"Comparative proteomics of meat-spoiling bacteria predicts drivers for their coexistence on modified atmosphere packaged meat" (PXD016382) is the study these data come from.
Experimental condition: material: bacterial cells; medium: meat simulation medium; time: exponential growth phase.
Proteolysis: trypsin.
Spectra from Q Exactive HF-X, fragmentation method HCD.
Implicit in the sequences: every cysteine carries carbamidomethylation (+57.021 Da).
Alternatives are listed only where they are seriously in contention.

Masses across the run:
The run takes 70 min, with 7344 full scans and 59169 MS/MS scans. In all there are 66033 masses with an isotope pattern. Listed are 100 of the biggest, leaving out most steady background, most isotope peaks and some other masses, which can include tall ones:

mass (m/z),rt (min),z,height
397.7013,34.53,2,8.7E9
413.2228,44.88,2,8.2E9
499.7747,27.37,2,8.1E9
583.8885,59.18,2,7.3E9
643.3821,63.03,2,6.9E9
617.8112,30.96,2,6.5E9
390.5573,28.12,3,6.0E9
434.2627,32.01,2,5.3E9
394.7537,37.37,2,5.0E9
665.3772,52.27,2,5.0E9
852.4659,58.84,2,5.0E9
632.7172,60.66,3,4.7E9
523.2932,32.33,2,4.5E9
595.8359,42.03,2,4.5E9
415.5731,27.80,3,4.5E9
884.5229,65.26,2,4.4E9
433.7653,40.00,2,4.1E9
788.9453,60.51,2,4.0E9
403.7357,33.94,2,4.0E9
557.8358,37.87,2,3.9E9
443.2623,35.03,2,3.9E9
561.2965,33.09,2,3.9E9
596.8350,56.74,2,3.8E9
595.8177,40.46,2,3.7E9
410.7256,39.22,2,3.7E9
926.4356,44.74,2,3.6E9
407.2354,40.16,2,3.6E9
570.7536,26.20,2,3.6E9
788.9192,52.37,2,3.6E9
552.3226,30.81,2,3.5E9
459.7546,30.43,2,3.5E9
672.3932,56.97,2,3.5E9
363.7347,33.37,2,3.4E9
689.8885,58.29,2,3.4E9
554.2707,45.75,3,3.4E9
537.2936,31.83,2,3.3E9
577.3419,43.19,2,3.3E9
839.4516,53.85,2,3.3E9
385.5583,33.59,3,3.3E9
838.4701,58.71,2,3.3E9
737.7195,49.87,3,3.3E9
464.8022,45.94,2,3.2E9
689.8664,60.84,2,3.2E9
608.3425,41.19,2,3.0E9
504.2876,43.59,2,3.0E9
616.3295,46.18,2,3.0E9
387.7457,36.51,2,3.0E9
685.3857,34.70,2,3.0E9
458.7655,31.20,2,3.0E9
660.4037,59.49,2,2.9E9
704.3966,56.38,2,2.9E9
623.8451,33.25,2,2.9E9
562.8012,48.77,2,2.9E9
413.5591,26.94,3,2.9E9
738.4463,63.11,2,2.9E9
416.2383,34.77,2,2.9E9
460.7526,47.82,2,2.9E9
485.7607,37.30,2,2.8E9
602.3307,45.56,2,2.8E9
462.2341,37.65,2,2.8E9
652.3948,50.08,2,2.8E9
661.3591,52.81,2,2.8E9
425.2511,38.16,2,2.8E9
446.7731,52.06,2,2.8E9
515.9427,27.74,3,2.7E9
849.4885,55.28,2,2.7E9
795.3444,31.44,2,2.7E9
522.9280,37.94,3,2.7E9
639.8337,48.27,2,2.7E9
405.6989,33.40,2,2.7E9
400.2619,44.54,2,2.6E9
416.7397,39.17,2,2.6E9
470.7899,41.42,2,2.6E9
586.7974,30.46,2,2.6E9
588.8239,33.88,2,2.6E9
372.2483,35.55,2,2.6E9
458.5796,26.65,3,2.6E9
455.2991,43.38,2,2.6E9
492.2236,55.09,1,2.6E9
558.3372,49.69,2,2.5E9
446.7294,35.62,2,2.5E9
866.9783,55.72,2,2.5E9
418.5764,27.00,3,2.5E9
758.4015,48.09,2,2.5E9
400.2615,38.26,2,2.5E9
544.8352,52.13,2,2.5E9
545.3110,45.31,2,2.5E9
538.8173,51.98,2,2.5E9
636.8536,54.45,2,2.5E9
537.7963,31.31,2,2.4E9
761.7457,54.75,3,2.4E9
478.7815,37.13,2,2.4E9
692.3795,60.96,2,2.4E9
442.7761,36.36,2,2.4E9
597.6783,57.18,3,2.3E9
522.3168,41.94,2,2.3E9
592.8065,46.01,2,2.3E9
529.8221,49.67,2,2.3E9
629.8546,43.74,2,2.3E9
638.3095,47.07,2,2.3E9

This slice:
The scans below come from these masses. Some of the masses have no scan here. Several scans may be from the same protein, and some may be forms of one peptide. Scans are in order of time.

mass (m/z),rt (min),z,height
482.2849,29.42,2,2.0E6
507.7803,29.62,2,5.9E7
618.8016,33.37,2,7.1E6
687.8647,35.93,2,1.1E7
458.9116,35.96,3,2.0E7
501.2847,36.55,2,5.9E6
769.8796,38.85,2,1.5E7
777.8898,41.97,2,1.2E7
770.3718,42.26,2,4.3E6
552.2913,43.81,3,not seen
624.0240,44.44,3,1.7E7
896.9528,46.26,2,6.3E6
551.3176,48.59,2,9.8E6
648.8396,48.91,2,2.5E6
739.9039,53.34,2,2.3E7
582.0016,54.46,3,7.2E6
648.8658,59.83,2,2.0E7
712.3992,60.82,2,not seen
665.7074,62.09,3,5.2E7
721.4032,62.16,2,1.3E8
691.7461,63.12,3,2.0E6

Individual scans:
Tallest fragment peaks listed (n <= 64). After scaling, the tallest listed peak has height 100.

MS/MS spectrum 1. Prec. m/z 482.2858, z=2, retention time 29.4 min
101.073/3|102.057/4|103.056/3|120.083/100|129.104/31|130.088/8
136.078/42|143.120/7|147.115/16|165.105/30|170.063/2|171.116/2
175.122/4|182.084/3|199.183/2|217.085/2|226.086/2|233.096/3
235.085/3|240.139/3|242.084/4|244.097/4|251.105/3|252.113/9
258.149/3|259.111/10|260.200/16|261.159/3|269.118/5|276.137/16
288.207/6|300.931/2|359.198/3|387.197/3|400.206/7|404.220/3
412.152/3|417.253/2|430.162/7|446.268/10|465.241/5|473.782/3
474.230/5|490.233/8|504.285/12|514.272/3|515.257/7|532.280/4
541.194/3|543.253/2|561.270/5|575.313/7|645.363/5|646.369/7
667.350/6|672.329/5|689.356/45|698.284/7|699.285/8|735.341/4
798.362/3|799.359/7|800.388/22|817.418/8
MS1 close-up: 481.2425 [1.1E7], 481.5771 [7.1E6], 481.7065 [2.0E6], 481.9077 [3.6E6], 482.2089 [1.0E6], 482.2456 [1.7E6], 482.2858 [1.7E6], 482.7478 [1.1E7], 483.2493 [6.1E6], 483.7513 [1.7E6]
Plausible peptides:
1. KEIKPVSY (30%)
Source protein: Potassium-dependent GTPase involved in ribosome 30S assembly (yqeH, A0A1D2KYZ3), if the peptide is right
Explained peaks: imm(Y) 136.078, y1 182.084, b2-H2O 240.139, y2-H2O 251.105, b2 258.149, y2 269.118, y4 465.241, y5-H2O 575.313

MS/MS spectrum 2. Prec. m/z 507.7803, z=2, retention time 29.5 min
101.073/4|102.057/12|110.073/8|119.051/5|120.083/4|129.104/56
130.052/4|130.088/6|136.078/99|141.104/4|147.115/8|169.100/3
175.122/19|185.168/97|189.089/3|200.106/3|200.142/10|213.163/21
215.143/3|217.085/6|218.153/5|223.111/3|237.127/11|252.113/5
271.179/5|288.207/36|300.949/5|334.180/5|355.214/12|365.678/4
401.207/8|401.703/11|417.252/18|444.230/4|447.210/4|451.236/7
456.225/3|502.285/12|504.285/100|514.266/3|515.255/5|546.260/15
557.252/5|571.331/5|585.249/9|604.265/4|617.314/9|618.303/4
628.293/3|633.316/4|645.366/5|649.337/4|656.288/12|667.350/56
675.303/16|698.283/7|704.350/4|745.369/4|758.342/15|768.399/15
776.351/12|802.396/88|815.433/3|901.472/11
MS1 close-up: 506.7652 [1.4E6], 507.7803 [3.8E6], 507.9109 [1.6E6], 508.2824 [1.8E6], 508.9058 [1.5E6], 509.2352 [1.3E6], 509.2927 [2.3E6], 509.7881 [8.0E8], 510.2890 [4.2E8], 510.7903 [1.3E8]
Plausible peptides:
1. LVGQDFHAK (99%)
Source protein: Potassium-dependent GTPase involved in ribosome 30S assembly (yqeH, A0A1D2KYZ3)
Explained peaks: imm(Q) 101.073, imm(H) 110.073, imm(F) 120.083, y1-H2O 129.104, y1-NH3 130.088, y1 147.115, a2 185.168, y2-H2O 200.142, b2 213.163, y2 218.153, y3 355.214, y7++ 401.703, y8++ 451.236, y4 502.285, y5 617.314, y6 745.369, y7 802.396, y8 901.472

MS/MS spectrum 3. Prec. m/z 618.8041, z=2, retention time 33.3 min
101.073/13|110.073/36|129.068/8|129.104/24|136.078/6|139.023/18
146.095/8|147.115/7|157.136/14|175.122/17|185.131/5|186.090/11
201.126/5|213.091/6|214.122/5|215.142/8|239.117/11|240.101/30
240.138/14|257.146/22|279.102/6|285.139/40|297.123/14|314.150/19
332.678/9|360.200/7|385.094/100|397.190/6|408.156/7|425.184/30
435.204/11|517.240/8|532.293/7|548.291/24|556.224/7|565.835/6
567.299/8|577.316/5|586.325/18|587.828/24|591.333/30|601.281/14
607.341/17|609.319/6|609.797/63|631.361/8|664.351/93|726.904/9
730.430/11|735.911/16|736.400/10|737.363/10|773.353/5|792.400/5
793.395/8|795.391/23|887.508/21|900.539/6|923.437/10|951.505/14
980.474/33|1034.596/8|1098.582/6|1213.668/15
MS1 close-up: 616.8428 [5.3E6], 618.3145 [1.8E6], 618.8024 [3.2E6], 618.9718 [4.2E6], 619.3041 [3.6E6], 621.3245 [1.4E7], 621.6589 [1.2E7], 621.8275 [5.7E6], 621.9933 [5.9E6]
Plausible peptides:
1. QQGQMPGSTFR (99%)
Source protein: MerR family transcriptional regulator (CNY62_12175, A0A291C0R1)
Explained peaks: a1 101.073, y1 175.122, b2-H2O 239.117, b2-NH3 240.101, b3-NH3 297.123, b3 314.150, y6++ 332.678, b4-NH3 425.184, b5-NH3 556.224, y5 567.299, precursor-H2O++ 609.797, y6 664.351, y7 795.391, y9 980.474

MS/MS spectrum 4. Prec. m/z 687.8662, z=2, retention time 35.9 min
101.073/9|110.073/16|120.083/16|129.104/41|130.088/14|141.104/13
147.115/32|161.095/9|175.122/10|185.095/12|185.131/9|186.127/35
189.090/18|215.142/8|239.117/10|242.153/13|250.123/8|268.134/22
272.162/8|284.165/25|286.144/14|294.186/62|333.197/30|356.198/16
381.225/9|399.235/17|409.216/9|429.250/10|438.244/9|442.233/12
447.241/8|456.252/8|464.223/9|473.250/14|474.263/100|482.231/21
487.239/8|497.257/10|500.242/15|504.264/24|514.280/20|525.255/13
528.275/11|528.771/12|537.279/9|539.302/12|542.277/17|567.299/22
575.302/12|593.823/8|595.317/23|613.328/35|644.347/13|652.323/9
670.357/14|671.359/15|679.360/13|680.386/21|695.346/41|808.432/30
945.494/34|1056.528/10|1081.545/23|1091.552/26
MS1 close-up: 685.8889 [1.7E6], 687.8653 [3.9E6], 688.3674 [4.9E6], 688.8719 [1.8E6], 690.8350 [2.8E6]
Plausible peptides:
1. STIQHLGTQDFK (99%)
Source protein: Peptidyl-tRNA hydrolase (pth, A0A1D2L0H7)
Explained peaks: imm(Q) 101.073, imm(H) 110.073, imm(F) 120.083, y1-H2O 129.104, y1-NH3 130.088, y1 147.115, a2 161.095, b2 189.090, internal LGT 272.162, b3-H2O 284.165, y2 294.186, y3 409.216, y8++ 473.250, y9-H2O++ 528.275, y9-NH3++ 528.771, y9++ 537.279, a5 539.302, b5 567.299, y10++ 593.823, y11++ 644.347, b6 680.386, y6 695.346, y7 808.432, y8 945.494, y9-NH3 1056.528, b10 1081.545

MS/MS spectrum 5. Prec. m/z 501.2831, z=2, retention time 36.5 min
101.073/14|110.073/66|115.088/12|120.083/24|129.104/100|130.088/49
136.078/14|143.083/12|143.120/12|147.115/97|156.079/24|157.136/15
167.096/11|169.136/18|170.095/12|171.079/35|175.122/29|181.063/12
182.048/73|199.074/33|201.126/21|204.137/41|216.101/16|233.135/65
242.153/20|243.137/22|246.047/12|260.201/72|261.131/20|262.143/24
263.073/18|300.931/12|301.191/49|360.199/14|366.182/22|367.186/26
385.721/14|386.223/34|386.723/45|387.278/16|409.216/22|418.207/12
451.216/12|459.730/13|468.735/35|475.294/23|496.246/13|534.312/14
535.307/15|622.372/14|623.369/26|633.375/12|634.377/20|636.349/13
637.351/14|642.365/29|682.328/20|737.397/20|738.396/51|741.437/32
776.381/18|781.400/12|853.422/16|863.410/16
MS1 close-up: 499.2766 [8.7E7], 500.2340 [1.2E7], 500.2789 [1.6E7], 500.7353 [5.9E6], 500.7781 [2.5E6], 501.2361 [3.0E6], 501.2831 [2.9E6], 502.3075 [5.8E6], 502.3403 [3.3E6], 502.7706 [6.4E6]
Plausible peptides:
1. M(ox)IVGLGNPGK (99%)
Source protein: Peptidyl-tRNA hydrolase (pth, A0A1D2L0H7)
Explained peaks: y1-H2O 129.104, y1-NH3 130.088, y1 147.115, y2 204.137, a2 233.135, b2 261.131, y3 301.191, b3 360.199, y7 642.365, y8 741.437, b8-NH3 781.400

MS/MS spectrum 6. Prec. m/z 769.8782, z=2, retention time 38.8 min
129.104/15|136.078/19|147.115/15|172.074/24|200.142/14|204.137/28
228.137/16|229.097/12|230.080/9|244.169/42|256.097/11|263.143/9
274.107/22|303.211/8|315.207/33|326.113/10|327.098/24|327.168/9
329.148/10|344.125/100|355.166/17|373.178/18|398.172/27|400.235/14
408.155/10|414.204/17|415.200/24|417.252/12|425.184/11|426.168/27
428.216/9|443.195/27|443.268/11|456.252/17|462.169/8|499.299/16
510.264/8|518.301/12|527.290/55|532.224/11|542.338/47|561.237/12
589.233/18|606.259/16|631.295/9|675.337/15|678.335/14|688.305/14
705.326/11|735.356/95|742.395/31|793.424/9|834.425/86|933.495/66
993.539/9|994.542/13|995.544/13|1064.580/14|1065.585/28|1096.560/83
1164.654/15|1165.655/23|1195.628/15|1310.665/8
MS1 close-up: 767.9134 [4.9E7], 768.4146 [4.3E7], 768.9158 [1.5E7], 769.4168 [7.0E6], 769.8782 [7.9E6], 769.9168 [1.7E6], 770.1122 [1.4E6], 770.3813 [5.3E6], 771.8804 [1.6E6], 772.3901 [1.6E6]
Plausible peptides:
1. NGGDVYVVGCTNVGK (99%)
Source protein: Potassium-dependent GTPase involved in ribosome 30S assembly (yqeH, A0A1D2KYZ3)
Explained peaks: y1-H2O 129.104, imm(Y) 136.078, y1 147.115, b2 172.074, y2 204.137, b3 229.097, internal GGD 230.080, internal VY 263.143, y3 303.211, b4-H2O 326.113, b4-NH3 327.098, internal GGDV 329.148, b4 344.125, a5 415.200, y4 417.252, b5-H2O 425.184, b5-NH3 426.168, b5 443.195, y5 518.301, b6-NH3 589.233, b6 606.259, y13-H2O++ 675.337, y6 678.335, b7-NH3 688.305, b7 705.326, y7 735.356, y8 834.425, y9 933.495, y10 1096.560, y11 1195.628, y12 1310.665

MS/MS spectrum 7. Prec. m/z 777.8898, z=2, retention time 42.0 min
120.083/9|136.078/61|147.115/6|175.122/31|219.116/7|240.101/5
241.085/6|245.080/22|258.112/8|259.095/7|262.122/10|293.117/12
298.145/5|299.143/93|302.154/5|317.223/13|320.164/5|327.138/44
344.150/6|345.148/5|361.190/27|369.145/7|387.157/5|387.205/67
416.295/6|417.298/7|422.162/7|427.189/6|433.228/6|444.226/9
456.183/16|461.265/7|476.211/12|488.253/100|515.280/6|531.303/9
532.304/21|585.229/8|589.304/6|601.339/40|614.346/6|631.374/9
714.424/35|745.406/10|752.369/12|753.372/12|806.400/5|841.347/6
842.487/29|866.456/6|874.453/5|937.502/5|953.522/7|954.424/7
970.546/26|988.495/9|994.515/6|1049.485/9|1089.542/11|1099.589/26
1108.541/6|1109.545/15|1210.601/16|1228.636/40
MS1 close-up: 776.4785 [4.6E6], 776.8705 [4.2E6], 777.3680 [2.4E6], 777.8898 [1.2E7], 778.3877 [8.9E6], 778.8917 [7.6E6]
Plausible peptides:
1. YYEEQQLITPDR (99%)
Source protein: MerR family transcriptional regulator (CNY62_12175, A0A291C0R1)
Explained peaks: imm(Y) 136.078, y1 175.122, internal EQ-H2O 240.101, internal EE-H2O 241.085, internal EQ 258.112, internal EE 259.095, internal YE 293.117, a2 299.143, b2 327.138, internal EEQ-H2O 369.145, internal EEQ 387.157, y3 387.205, internal YEE 422.162, b3 456.183, y4 488.253, b4 585.229, y5 601.339, y6 714.424, b6 841.347, y7 842.487, y8-NH3 953.522, y8 970.546, y9 1099.589, y10 1228.636
Probable second peptide in the scan: FATFTNEGNNAITR/2 at m/z 778.39, with b2 219.116, b3 320.164, y7 745.406, y8 874.453, y9 988.495, y10 1089.542

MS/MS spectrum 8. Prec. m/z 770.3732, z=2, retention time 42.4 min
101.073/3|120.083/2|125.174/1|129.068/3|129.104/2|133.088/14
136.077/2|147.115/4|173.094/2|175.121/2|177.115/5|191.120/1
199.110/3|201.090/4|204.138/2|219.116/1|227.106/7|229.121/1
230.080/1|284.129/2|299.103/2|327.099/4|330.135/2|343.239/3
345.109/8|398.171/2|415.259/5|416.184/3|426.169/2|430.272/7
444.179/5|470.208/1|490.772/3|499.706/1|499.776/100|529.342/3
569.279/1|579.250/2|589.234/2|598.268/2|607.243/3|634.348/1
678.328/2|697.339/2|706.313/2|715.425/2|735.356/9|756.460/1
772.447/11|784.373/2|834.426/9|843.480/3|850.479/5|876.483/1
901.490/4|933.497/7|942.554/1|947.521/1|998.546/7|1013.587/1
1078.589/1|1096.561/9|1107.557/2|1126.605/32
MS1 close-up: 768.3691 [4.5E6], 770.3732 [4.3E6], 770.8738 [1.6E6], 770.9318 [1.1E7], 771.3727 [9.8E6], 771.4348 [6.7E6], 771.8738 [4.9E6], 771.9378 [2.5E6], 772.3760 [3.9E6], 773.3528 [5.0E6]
Relative to scan 6, this peptide measures about 0.99 Da heavier. The peaks in common include scan 6's y1, y2, y6, y7, y8, y9 and y10. Shifted by that mass: that scan's b3 to 230.080, b4 to 345.109, b5 to 444.179, b6 to 607.243, b7 to 706.313.
Plausible peptides:
1. N(deam)GGDVYVVGCTNVGK (98%)
Source protein: Potassium-dependent GTPase involved in ribosome 30S assembly (yqeH, A0A1D2KYZ3)
Explained peaks: y1-H2O 129.104, imm(Y) 136.077, y1 147.115, y2 204.138, b3 230.080, b4-H2O 327.099, b4 345.109, a5 416.184, b5-H2O 426.169, b5 444.179, a6 579.250, b6-H2O 589.234, b6 607.243, y6 678.328, b7 706.313, y7 735.356, y8 834.426, y9 933.497, y10 1096.561

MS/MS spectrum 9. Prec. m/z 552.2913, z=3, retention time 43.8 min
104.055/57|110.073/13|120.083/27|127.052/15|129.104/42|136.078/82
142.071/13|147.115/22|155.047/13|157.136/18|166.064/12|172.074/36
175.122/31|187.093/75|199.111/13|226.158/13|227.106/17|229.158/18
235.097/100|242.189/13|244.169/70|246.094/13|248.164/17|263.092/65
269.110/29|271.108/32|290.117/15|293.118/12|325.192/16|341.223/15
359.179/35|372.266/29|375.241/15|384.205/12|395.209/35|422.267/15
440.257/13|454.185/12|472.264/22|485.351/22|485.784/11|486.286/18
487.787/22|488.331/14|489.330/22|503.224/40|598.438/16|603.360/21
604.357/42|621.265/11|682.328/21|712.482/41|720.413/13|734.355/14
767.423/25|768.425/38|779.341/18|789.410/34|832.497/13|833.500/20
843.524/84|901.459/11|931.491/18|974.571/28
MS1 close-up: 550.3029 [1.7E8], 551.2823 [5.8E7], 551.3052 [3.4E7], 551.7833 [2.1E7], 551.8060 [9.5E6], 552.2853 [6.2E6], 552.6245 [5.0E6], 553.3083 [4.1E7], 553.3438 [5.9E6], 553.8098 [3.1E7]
Plausible peptides:
1. AGKDYFLAPDDTITK (90%)
Source protein: endopeptidase La (BTBSAS_30090, A0A1D2LHV6)
Explained peaks: imm(F) 120.083, y1-H2O 129.104, imm(Y) 136.078, y1 147.115, y2 248.164, y7++ 395.209, b6 682.328, y7 789.410

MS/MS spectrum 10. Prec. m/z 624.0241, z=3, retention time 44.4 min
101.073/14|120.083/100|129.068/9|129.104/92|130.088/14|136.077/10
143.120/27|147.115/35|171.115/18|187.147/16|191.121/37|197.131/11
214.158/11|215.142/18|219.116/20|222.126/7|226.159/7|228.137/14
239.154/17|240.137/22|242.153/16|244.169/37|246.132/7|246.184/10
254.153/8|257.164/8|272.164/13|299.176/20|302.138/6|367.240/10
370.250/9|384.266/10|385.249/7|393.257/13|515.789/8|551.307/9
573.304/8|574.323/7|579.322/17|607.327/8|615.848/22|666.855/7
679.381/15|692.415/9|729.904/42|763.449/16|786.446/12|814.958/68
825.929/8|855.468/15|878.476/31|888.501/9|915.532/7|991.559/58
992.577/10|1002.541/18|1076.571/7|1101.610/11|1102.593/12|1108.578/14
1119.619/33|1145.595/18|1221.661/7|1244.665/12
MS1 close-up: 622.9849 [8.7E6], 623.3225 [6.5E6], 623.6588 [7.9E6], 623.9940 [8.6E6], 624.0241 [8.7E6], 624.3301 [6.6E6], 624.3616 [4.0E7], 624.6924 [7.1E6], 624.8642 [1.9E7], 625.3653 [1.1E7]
Plausible peptides:
1. AGIGITLVDDKNVQTTPK (99%)
Source protein: endopeptidase La (BTBSAS_30090, A0A1D2LHV6)
Explained peaks: a2 101.073, b2 129.068, y1-H2O 129.104, y1-NH3 130.088, y1 147.115, a3 214.158, y2-H2O 226.159, internal GIG 228.137, b3 242.153, y2 244.169, internal GIT-H2O 254.153, internal GIT 272.164, b4 299.176, internal IGIT 385.249, y9++ 515.789, y10++ 573.304, y5 574.323, y12++ 679.381, y13++ 729.904, y14++ 786.446, y15++ 814.958, y8 915.532, y10 1145.595, y11 1244.665

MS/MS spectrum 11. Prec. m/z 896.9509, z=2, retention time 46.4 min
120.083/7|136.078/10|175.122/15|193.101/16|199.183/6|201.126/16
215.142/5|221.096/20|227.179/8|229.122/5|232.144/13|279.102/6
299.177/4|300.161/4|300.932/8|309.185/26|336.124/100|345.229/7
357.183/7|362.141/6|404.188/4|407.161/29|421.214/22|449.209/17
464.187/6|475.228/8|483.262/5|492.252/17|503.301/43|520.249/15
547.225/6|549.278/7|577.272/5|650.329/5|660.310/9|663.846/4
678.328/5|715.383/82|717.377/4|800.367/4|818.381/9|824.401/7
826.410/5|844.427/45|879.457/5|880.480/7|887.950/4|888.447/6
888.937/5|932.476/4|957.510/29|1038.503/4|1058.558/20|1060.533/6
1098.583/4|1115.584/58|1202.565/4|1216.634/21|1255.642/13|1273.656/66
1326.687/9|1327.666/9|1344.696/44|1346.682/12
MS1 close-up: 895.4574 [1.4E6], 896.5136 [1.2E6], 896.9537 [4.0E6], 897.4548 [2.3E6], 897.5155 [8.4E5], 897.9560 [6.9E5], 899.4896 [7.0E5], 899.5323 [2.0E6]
Plausible peptides:
1. GYDIAGTGTIEPDGTIGR (99%)
Source protein: endopeptidase La (BTBSAS_30090, A0A1D2LHV6)
Explained peaks: imm(Y) 136.078, y1 175.122, a2 193.101, internal DI-CO 201.126, internal TI 215.142, b2 221.096, internal DI 229.122, y2 232.144, internal YD 279.102, internal DIA 300.161, b3 336.124, y3 345.229, internal DIAG 357.183, a4 421.214, b4 449.209, a5 492.252, y5 503.301, b5 520.249, a6 549.278, b6 577.272, b7-H2O 660.310, y14-H2O++ 663.846, y7 715.383, b9-H2O 818.381, y8-H2O 826.410, y8 844.427, precursor-H2O++ 887.950, precursor-NH3++ 888.447, y9 957.510, y10 1058.558, y11 1115.584, y12 1216.634, y13-H2O 1255.642, y13 1273.656, y14-H2O 1326.687, y14-NH3 1327.666, y14 1344.696

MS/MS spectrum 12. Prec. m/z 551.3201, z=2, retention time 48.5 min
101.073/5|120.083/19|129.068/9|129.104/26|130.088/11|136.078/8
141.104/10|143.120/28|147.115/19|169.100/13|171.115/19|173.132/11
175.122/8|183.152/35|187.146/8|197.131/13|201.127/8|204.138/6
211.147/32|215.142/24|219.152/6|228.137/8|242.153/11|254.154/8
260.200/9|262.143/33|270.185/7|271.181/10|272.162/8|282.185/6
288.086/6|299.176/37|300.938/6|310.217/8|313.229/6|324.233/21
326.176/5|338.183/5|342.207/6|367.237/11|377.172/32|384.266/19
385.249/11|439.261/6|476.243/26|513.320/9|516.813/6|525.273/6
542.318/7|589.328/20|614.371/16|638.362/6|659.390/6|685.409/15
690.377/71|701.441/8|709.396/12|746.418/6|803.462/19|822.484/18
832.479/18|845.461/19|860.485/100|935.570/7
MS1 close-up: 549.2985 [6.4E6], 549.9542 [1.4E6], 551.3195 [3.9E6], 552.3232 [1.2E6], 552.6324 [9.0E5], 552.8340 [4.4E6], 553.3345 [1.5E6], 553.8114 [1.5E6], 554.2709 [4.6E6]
Relative to scan 10, the neutral mass is about 768.42 Da lighter. Shared peaks include that scan's b2, b3, b4 and y1. Moved by the same mass: scan 10's y10 to 377.172 (y3 here), y11 to 476.243 (y4 here).
Plausible peptides:
1. AGIGITLVDDK (99%)
Source protein: endopeptidase La (BTBSAS_30090, A0A1D2LHV6)
Explained peaks: a2 101.073, b2 129.068, y1-H2O 129.104, y1-NH3 130.088, y1 147.115, internal IT-CO 187.146, internal IT-H2O 197.131, internal IT 215.142, internal GIG 228.137, b3 242.153, internal GIT-H2O 254.154, y2 262.143, a4 271.181, internal GIT 272.162, b4 299.176, y3 377.172, internal IGIT 385.249, y4 476.243, precursor-H2O++ 542.318, y5 589.328, y6 690.377, y7 803.462, b9-H2O 822.484, y8 860.485
Probable second peptide in the scan: LGVFATGPAIR/2 at m/z 551.33, with b2 171.115, y1 175.122, b3 270.185, y5 513.320, y6 614.371, y7 685.409, y8 832.479

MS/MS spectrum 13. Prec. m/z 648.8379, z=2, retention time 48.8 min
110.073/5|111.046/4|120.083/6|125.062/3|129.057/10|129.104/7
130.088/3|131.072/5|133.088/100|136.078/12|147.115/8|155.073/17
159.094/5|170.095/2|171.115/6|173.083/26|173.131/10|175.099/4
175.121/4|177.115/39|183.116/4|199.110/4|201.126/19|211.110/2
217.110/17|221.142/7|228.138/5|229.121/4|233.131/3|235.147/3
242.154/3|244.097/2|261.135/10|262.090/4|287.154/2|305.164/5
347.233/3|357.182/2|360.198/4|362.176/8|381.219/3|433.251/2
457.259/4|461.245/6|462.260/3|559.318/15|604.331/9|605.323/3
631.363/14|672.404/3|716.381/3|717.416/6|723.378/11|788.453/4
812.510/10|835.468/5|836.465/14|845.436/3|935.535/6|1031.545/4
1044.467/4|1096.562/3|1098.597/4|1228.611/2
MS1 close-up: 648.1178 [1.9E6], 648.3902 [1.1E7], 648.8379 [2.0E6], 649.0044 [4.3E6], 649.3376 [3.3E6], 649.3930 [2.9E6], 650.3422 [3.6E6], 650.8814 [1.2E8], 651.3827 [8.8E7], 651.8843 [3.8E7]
Plausible peptides:
1. SLTCYLPN(deam)SIK (98%)
Source protein: Potassium-dependent GTPase involved in ribosome 30S assembly (yqeH, A0A1D2KYZ3)
Explained peaks: y1-H2O 129.104, y1-NH3 130.088, imm(Y) 136.078, y1 147.115, a2 173.131, b2-H2O 183.116, b2 201.126, y3 347.233, y4 462.260, y5 559.318, y10++ 605.323, y6 672.404, y7 835.468, y9 1096.562

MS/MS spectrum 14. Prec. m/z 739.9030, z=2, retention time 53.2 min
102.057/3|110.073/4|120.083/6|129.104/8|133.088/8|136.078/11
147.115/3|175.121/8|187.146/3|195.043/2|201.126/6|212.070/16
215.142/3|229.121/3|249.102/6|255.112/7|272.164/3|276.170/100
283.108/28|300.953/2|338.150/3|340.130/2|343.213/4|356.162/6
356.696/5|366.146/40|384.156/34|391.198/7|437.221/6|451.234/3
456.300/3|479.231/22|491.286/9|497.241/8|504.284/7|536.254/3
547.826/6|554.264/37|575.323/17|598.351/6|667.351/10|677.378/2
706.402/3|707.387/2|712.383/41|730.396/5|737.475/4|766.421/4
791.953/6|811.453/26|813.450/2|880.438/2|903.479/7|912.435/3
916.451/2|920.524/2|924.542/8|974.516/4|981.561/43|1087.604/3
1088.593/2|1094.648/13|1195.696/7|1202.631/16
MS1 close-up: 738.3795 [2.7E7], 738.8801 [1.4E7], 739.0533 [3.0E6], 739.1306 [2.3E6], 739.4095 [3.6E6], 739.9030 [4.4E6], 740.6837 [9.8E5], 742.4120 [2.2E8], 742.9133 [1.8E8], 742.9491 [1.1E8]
Plausible peptides: unassigned

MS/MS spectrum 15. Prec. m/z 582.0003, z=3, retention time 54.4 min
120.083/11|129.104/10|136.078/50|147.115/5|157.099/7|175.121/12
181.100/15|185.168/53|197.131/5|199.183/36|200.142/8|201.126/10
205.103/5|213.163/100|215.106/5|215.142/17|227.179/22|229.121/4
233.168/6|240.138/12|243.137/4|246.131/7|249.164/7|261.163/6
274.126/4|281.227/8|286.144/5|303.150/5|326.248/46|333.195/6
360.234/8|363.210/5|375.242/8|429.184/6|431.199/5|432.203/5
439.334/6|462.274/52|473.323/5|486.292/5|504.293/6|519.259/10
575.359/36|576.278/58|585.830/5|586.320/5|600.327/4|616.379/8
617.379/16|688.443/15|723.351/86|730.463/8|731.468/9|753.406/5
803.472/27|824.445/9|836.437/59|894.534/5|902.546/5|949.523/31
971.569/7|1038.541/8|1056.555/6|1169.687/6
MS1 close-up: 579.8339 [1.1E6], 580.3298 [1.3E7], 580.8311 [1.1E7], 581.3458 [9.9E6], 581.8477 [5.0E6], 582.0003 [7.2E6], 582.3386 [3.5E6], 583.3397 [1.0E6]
Plausible peptides:
1. ELGM(ox)KPVAVDLISSLR (99%)
Source protein: Potassium-dependent GTPase involved in ribosome 30S assembly (yqeH, A0A1D2KYZ3)
Explained peaks: y1 175.121, a2 215.142, b2 243.137, internal AVD 286.144, y3 375.242, b4-H2O 429.184, y4 462.274, y5 575.359, y6 688.443, b7-H2O 753.406, y7 803.472, b8-H2O 824.445, y8 902.546, b10-H2O 1038.541, b10 1056.555
Probable second peptide in the scan: VLILFGGESAR/2 at m/z 581.34, with b2 213.163, b3 326.248, y3 333.195, b4 439.334, y5 519.259, y6 576.278, y7 723.351, y8 836.437, y9 949.523

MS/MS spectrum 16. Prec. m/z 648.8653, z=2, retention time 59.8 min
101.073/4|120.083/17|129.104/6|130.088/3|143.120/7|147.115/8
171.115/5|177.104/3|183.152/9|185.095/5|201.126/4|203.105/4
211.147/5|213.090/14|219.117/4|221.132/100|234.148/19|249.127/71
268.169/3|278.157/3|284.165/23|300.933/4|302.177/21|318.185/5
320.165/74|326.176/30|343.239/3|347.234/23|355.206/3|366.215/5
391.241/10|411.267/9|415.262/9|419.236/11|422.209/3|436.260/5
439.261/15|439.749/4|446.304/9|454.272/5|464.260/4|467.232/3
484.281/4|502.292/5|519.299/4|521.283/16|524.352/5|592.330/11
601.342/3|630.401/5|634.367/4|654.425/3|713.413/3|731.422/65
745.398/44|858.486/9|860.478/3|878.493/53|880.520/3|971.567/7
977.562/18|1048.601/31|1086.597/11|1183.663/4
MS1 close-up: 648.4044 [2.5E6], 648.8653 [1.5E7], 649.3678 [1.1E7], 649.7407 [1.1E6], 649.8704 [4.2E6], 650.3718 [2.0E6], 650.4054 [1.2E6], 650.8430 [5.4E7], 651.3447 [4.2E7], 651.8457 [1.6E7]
Plausible peptides:
1. TFAVFPIGSVMK (99%)
Source protein: MerR family transcriptional regulator (CNY62_12175, A0A291C0R1)
Explained peaks: imm(F) 120.083, y1-H2O 129.104, y1-NH3 130.088, internal AV-CO 143.120, y1 147.115, internal AV 171.115, internal FA 219.117, a2 221.132, b2 249.127, internal PIG 268.169, y2 278.157, internal FAV 318.185, b3 320.165, y7++ 366.215, a4 391.241, b4 419.236, y8++ 439.749, internal PIGSV 454.272, y4 464.260, y5 521.283, y6 634.367, y7-H2O 713.413, y7 731.422, y8-H2O 860.478, y8 878.493, y9 977.562, y10 1048.601
Probable second peptide in the scan: LPDLLPEWSVK/2 at m/z 648.87, with b2 211.147, b3 326.176, b4 439.261, y4 519.299, y6 745.398, y7 858.486, y8 971.567, y9 1086.597

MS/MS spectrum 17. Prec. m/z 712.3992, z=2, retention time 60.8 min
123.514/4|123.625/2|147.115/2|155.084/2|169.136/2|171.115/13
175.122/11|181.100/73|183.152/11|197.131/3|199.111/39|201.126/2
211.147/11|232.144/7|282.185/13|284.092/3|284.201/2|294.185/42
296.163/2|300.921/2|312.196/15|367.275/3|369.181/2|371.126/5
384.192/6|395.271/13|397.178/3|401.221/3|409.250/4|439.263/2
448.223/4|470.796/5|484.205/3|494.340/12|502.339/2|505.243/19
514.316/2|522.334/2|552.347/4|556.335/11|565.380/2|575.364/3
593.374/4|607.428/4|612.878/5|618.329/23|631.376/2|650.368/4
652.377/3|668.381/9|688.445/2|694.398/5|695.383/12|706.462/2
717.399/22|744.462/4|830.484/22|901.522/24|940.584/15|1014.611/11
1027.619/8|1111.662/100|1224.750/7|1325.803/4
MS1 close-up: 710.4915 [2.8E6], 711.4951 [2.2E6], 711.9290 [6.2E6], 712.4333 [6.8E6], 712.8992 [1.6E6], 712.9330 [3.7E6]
Plausible peptides:
1. D(-h2o)GEISPVLELIEK (25%)
2. DGE(-h2o)ISPVLELIEK (10%)
These differ only in where the modification sits.
Source protein: Potassium-dependent GTPase involved in ribosome 30S assembly (yqeH, A0A1D2KYZ3), if the peptide is right
Explained peaks (first sequence): y1 147.115, b3 284.092, a4 369.181, b4 397.178, y8++ 470.796, y9++ 514.316, y5 631.376, y6 744.462, y8 940.584, y9 1027.619

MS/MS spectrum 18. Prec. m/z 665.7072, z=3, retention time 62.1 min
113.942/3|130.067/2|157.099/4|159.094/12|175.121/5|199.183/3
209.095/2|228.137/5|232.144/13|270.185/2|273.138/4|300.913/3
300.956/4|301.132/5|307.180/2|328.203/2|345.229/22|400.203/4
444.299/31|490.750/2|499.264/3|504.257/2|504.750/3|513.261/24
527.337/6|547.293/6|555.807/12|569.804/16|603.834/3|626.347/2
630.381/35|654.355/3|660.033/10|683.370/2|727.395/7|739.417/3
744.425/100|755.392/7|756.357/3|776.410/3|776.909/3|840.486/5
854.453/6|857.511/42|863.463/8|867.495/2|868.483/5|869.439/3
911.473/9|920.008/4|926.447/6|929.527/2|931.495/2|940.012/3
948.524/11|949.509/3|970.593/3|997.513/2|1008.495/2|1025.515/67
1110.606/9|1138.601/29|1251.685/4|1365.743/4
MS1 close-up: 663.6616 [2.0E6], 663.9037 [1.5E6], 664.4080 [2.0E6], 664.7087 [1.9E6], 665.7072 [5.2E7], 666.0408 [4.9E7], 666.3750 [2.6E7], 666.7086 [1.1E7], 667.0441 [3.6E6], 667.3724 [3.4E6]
Plausible peptides:
1. VGITRPDDGNIINWVLGR (99%)
Source protein: Peptidyl-tRNA hydrolase (pth, A0A1D2L0H7)
Explained peaks: b2 157.099, imm(W) 159.094, y1 175.121, internal NI 228.137, y2 232.144, b3 270.185, internal NW-CO 273.138, internal NW 301.132, y5-NH3++ 307.180, y3-NH3 328.203, y3 345.229, internal NWV 400.203, y4 444.299, b10-H2O++ 504.257, b10-NH3++ 504.750, b10++ 513.261, b5 527.337, b11++ 569.804, b12++ 626.347, y5 630.381, precursor-NH3+++ 660.033, b13++ 683.370, y6-NH3 727.395, b7 739.417, y6 744.425, b14++ 776.410, b14++ 13C 776.909, y7-NH3 840.486, b8 854.453, y7 857.511, y15++ 863.463, b9 911.473, y16++ 920.008, y17-NH3++ 940.012, y17++ 948.524, y8 970.593, a10 997.513, b10-NH3 1008.495, b10 1025.515, a11 1110.606, b11 1138.601, b12 1251.685

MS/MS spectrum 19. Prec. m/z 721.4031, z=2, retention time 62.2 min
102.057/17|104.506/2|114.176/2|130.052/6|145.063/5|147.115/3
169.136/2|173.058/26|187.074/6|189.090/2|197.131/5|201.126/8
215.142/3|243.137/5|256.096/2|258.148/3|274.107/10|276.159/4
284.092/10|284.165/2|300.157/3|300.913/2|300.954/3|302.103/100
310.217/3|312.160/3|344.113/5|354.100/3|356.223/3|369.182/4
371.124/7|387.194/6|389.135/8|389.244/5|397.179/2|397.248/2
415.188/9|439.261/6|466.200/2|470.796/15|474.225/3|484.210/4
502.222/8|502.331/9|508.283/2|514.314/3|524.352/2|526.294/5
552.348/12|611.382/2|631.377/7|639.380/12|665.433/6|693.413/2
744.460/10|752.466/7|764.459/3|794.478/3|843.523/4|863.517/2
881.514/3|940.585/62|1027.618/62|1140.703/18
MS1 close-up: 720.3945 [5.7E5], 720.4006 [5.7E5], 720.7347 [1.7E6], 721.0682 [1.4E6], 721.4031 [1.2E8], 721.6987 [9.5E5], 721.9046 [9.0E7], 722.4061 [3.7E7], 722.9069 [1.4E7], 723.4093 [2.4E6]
Plausible peptides:
1. DGEISPVLELIEK (99%)
Source protein: Potassium-dependent GTPase involved in ribosome 30S assembly (yqeH, A0A1D2KYZ3)
Explained peaks: imm(E) 102.057, a2 145.063, y1 147.115, internal PV-CO 169.136, b2 173.058, internal GE 187.074, internal PV 197.131, internal IS 201.126, internal EI-CO 215.142, internal EI 243.137, y2-H2O 258.148, a3 274.107, y2 276.159, b3-H2O 284.092, internal SPV 284.165, internal GEI 300.157, b3 302.103, internal PVL 310.217, internal LEL 356.223, a4 387.194, y3 389.244, b4-H2O 397.179, internal ISPV 397.248, b4 415.188, internal PVLE 439.261, y8++ 470.796, a5 474.225, b5-H2O 484.210, b5 502.222, y4 502.331, y9++ 514.314, internal PVLEL 552.348, y5 631.377, internal PVLELI 665.433, y6 744.460, y7 843.523, y8 940.585, y9 1027.618, y10 1140.703

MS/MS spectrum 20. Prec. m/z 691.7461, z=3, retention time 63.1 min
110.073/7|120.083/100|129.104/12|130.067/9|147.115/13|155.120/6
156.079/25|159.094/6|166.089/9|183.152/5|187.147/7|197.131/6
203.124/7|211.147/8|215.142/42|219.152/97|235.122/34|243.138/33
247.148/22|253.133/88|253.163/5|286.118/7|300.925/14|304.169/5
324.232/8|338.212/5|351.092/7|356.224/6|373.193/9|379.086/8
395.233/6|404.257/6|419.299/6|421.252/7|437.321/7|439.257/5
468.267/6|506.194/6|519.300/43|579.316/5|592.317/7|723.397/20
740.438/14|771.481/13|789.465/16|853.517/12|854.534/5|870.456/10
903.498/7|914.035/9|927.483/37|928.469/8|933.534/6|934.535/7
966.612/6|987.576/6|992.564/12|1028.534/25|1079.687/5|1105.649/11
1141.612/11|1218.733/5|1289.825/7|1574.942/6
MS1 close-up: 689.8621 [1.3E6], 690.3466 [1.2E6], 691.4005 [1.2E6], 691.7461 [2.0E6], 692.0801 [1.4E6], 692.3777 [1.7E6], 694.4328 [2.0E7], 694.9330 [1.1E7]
Plausible peptides:
1. FVGNNPILLLGNKVDLLPH (99%)
Source protein: Potassium-dependent GTPase involved in ribosome 30S assembly (yqeH, A0A1D2KYZ3)
Explained peaks: imm(H) 110.073, imm(F) 120.083, y1 156.079, internal PI-CO 183.152, internal PI 211.147, a2 219.152, y2-H2O 235.122, b2 247.148, y2 253.133, internal GNN 286.118, b3 304.169, internal PIL 324.232, internal PILL 437.321, internal DLLP 439.257, y8++ 468.267, b14++ 740.438, y14++ 771.481, y17++ 914.035, y9 992.564, y10 1105.649, y11 1218.733

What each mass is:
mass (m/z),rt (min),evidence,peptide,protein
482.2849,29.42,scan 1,KEIKPVSY (only a guess),"yqeH, if the peptide is right"
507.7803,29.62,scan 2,LVGQDFHAK,yqeH
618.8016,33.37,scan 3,QQGQMPGSTFR,MerR family transcriptional regulator (A0A291C0R1)
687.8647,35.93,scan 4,STIQHLGTQDFK,pth
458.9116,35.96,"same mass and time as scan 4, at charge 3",STIQHLGTQDFK,pth
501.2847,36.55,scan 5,M(ox)IVGLGNPGK,pth
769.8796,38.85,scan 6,NGGDVYVVGCTNVGK,yqeH
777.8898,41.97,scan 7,YYEEQQLITPDR,MerR family transcriptional regulator (A0A291C0R1)
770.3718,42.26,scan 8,N(deam)GGDVYVVGCTNVGK,yqeH
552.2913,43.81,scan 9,AGKDYFLAPDDTITK,endopeptidase La (A0A1D2LHV6)
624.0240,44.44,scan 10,AGIGITLVDDKNVQTTPK,endopeptidase La (A0A1D2LHV6)
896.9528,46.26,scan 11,GYDIAGTGTIEPDGTIGR,endopeptidase La (A0A1D2LHV6)
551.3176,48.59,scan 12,AGIGITLVDDK,endopeptidase La (A0A1D2LHV6)
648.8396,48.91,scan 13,SLTCYLPN(deam)SIK,yqeH
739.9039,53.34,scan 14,unknown,-
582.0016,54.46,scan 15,ELGM(ox)KPVAVDLISSLR,yqeH
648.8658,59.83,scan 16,TFAVFPIGSVMK,MerR family transcriptional regulator (A0A291C0R1)
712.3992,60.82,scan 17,D(-h2o)GEISPVLELIEK (only a guess),"yqeH, if the peptide is right"
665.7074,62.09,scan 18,VGITRPDDGNIINWVLGR,pth
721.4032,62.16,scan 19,DGEISPVLELIEK,yqeH
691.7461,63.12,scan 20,FVGNNPILLLGNKVDLLPH,yqeH

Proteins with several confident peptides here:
- Scans 2, 6, 8, 13, 15, 19 and 20: 6 peptides of Potassium-dependent GTPase involved in ribosome 30S assembly (yqeH, A0A1D2KYZ3). These scans cover residues 94-112, 129-157, 160-174, 275-285 and 320-328 of its 366 residues. Scans 1 and 17 may belong here too.
- Scans 3, 7 and 16: 3 peptides of MerR family transcriptional regulator (CNY62_12175, A0A291C0R1). These scans cover residues 9-20, 31-42 and 108-118 of its 119 residues.
- Scans 4, 5 and 18: 3 peptides of Peptidyl-tRNA hydrolase (pth, A0A1D2L0H7). These scans cover residues 3-12, 116-127 and 131-148 of its 188 residues.
- Scans 9, 10, 11 and 12: 4 peptides of endopeptidase La (BTBSAS_30090, A0A1D2LHV6). These scans cover residues 207-224, 257-274 and 288-302 of its 352 residues.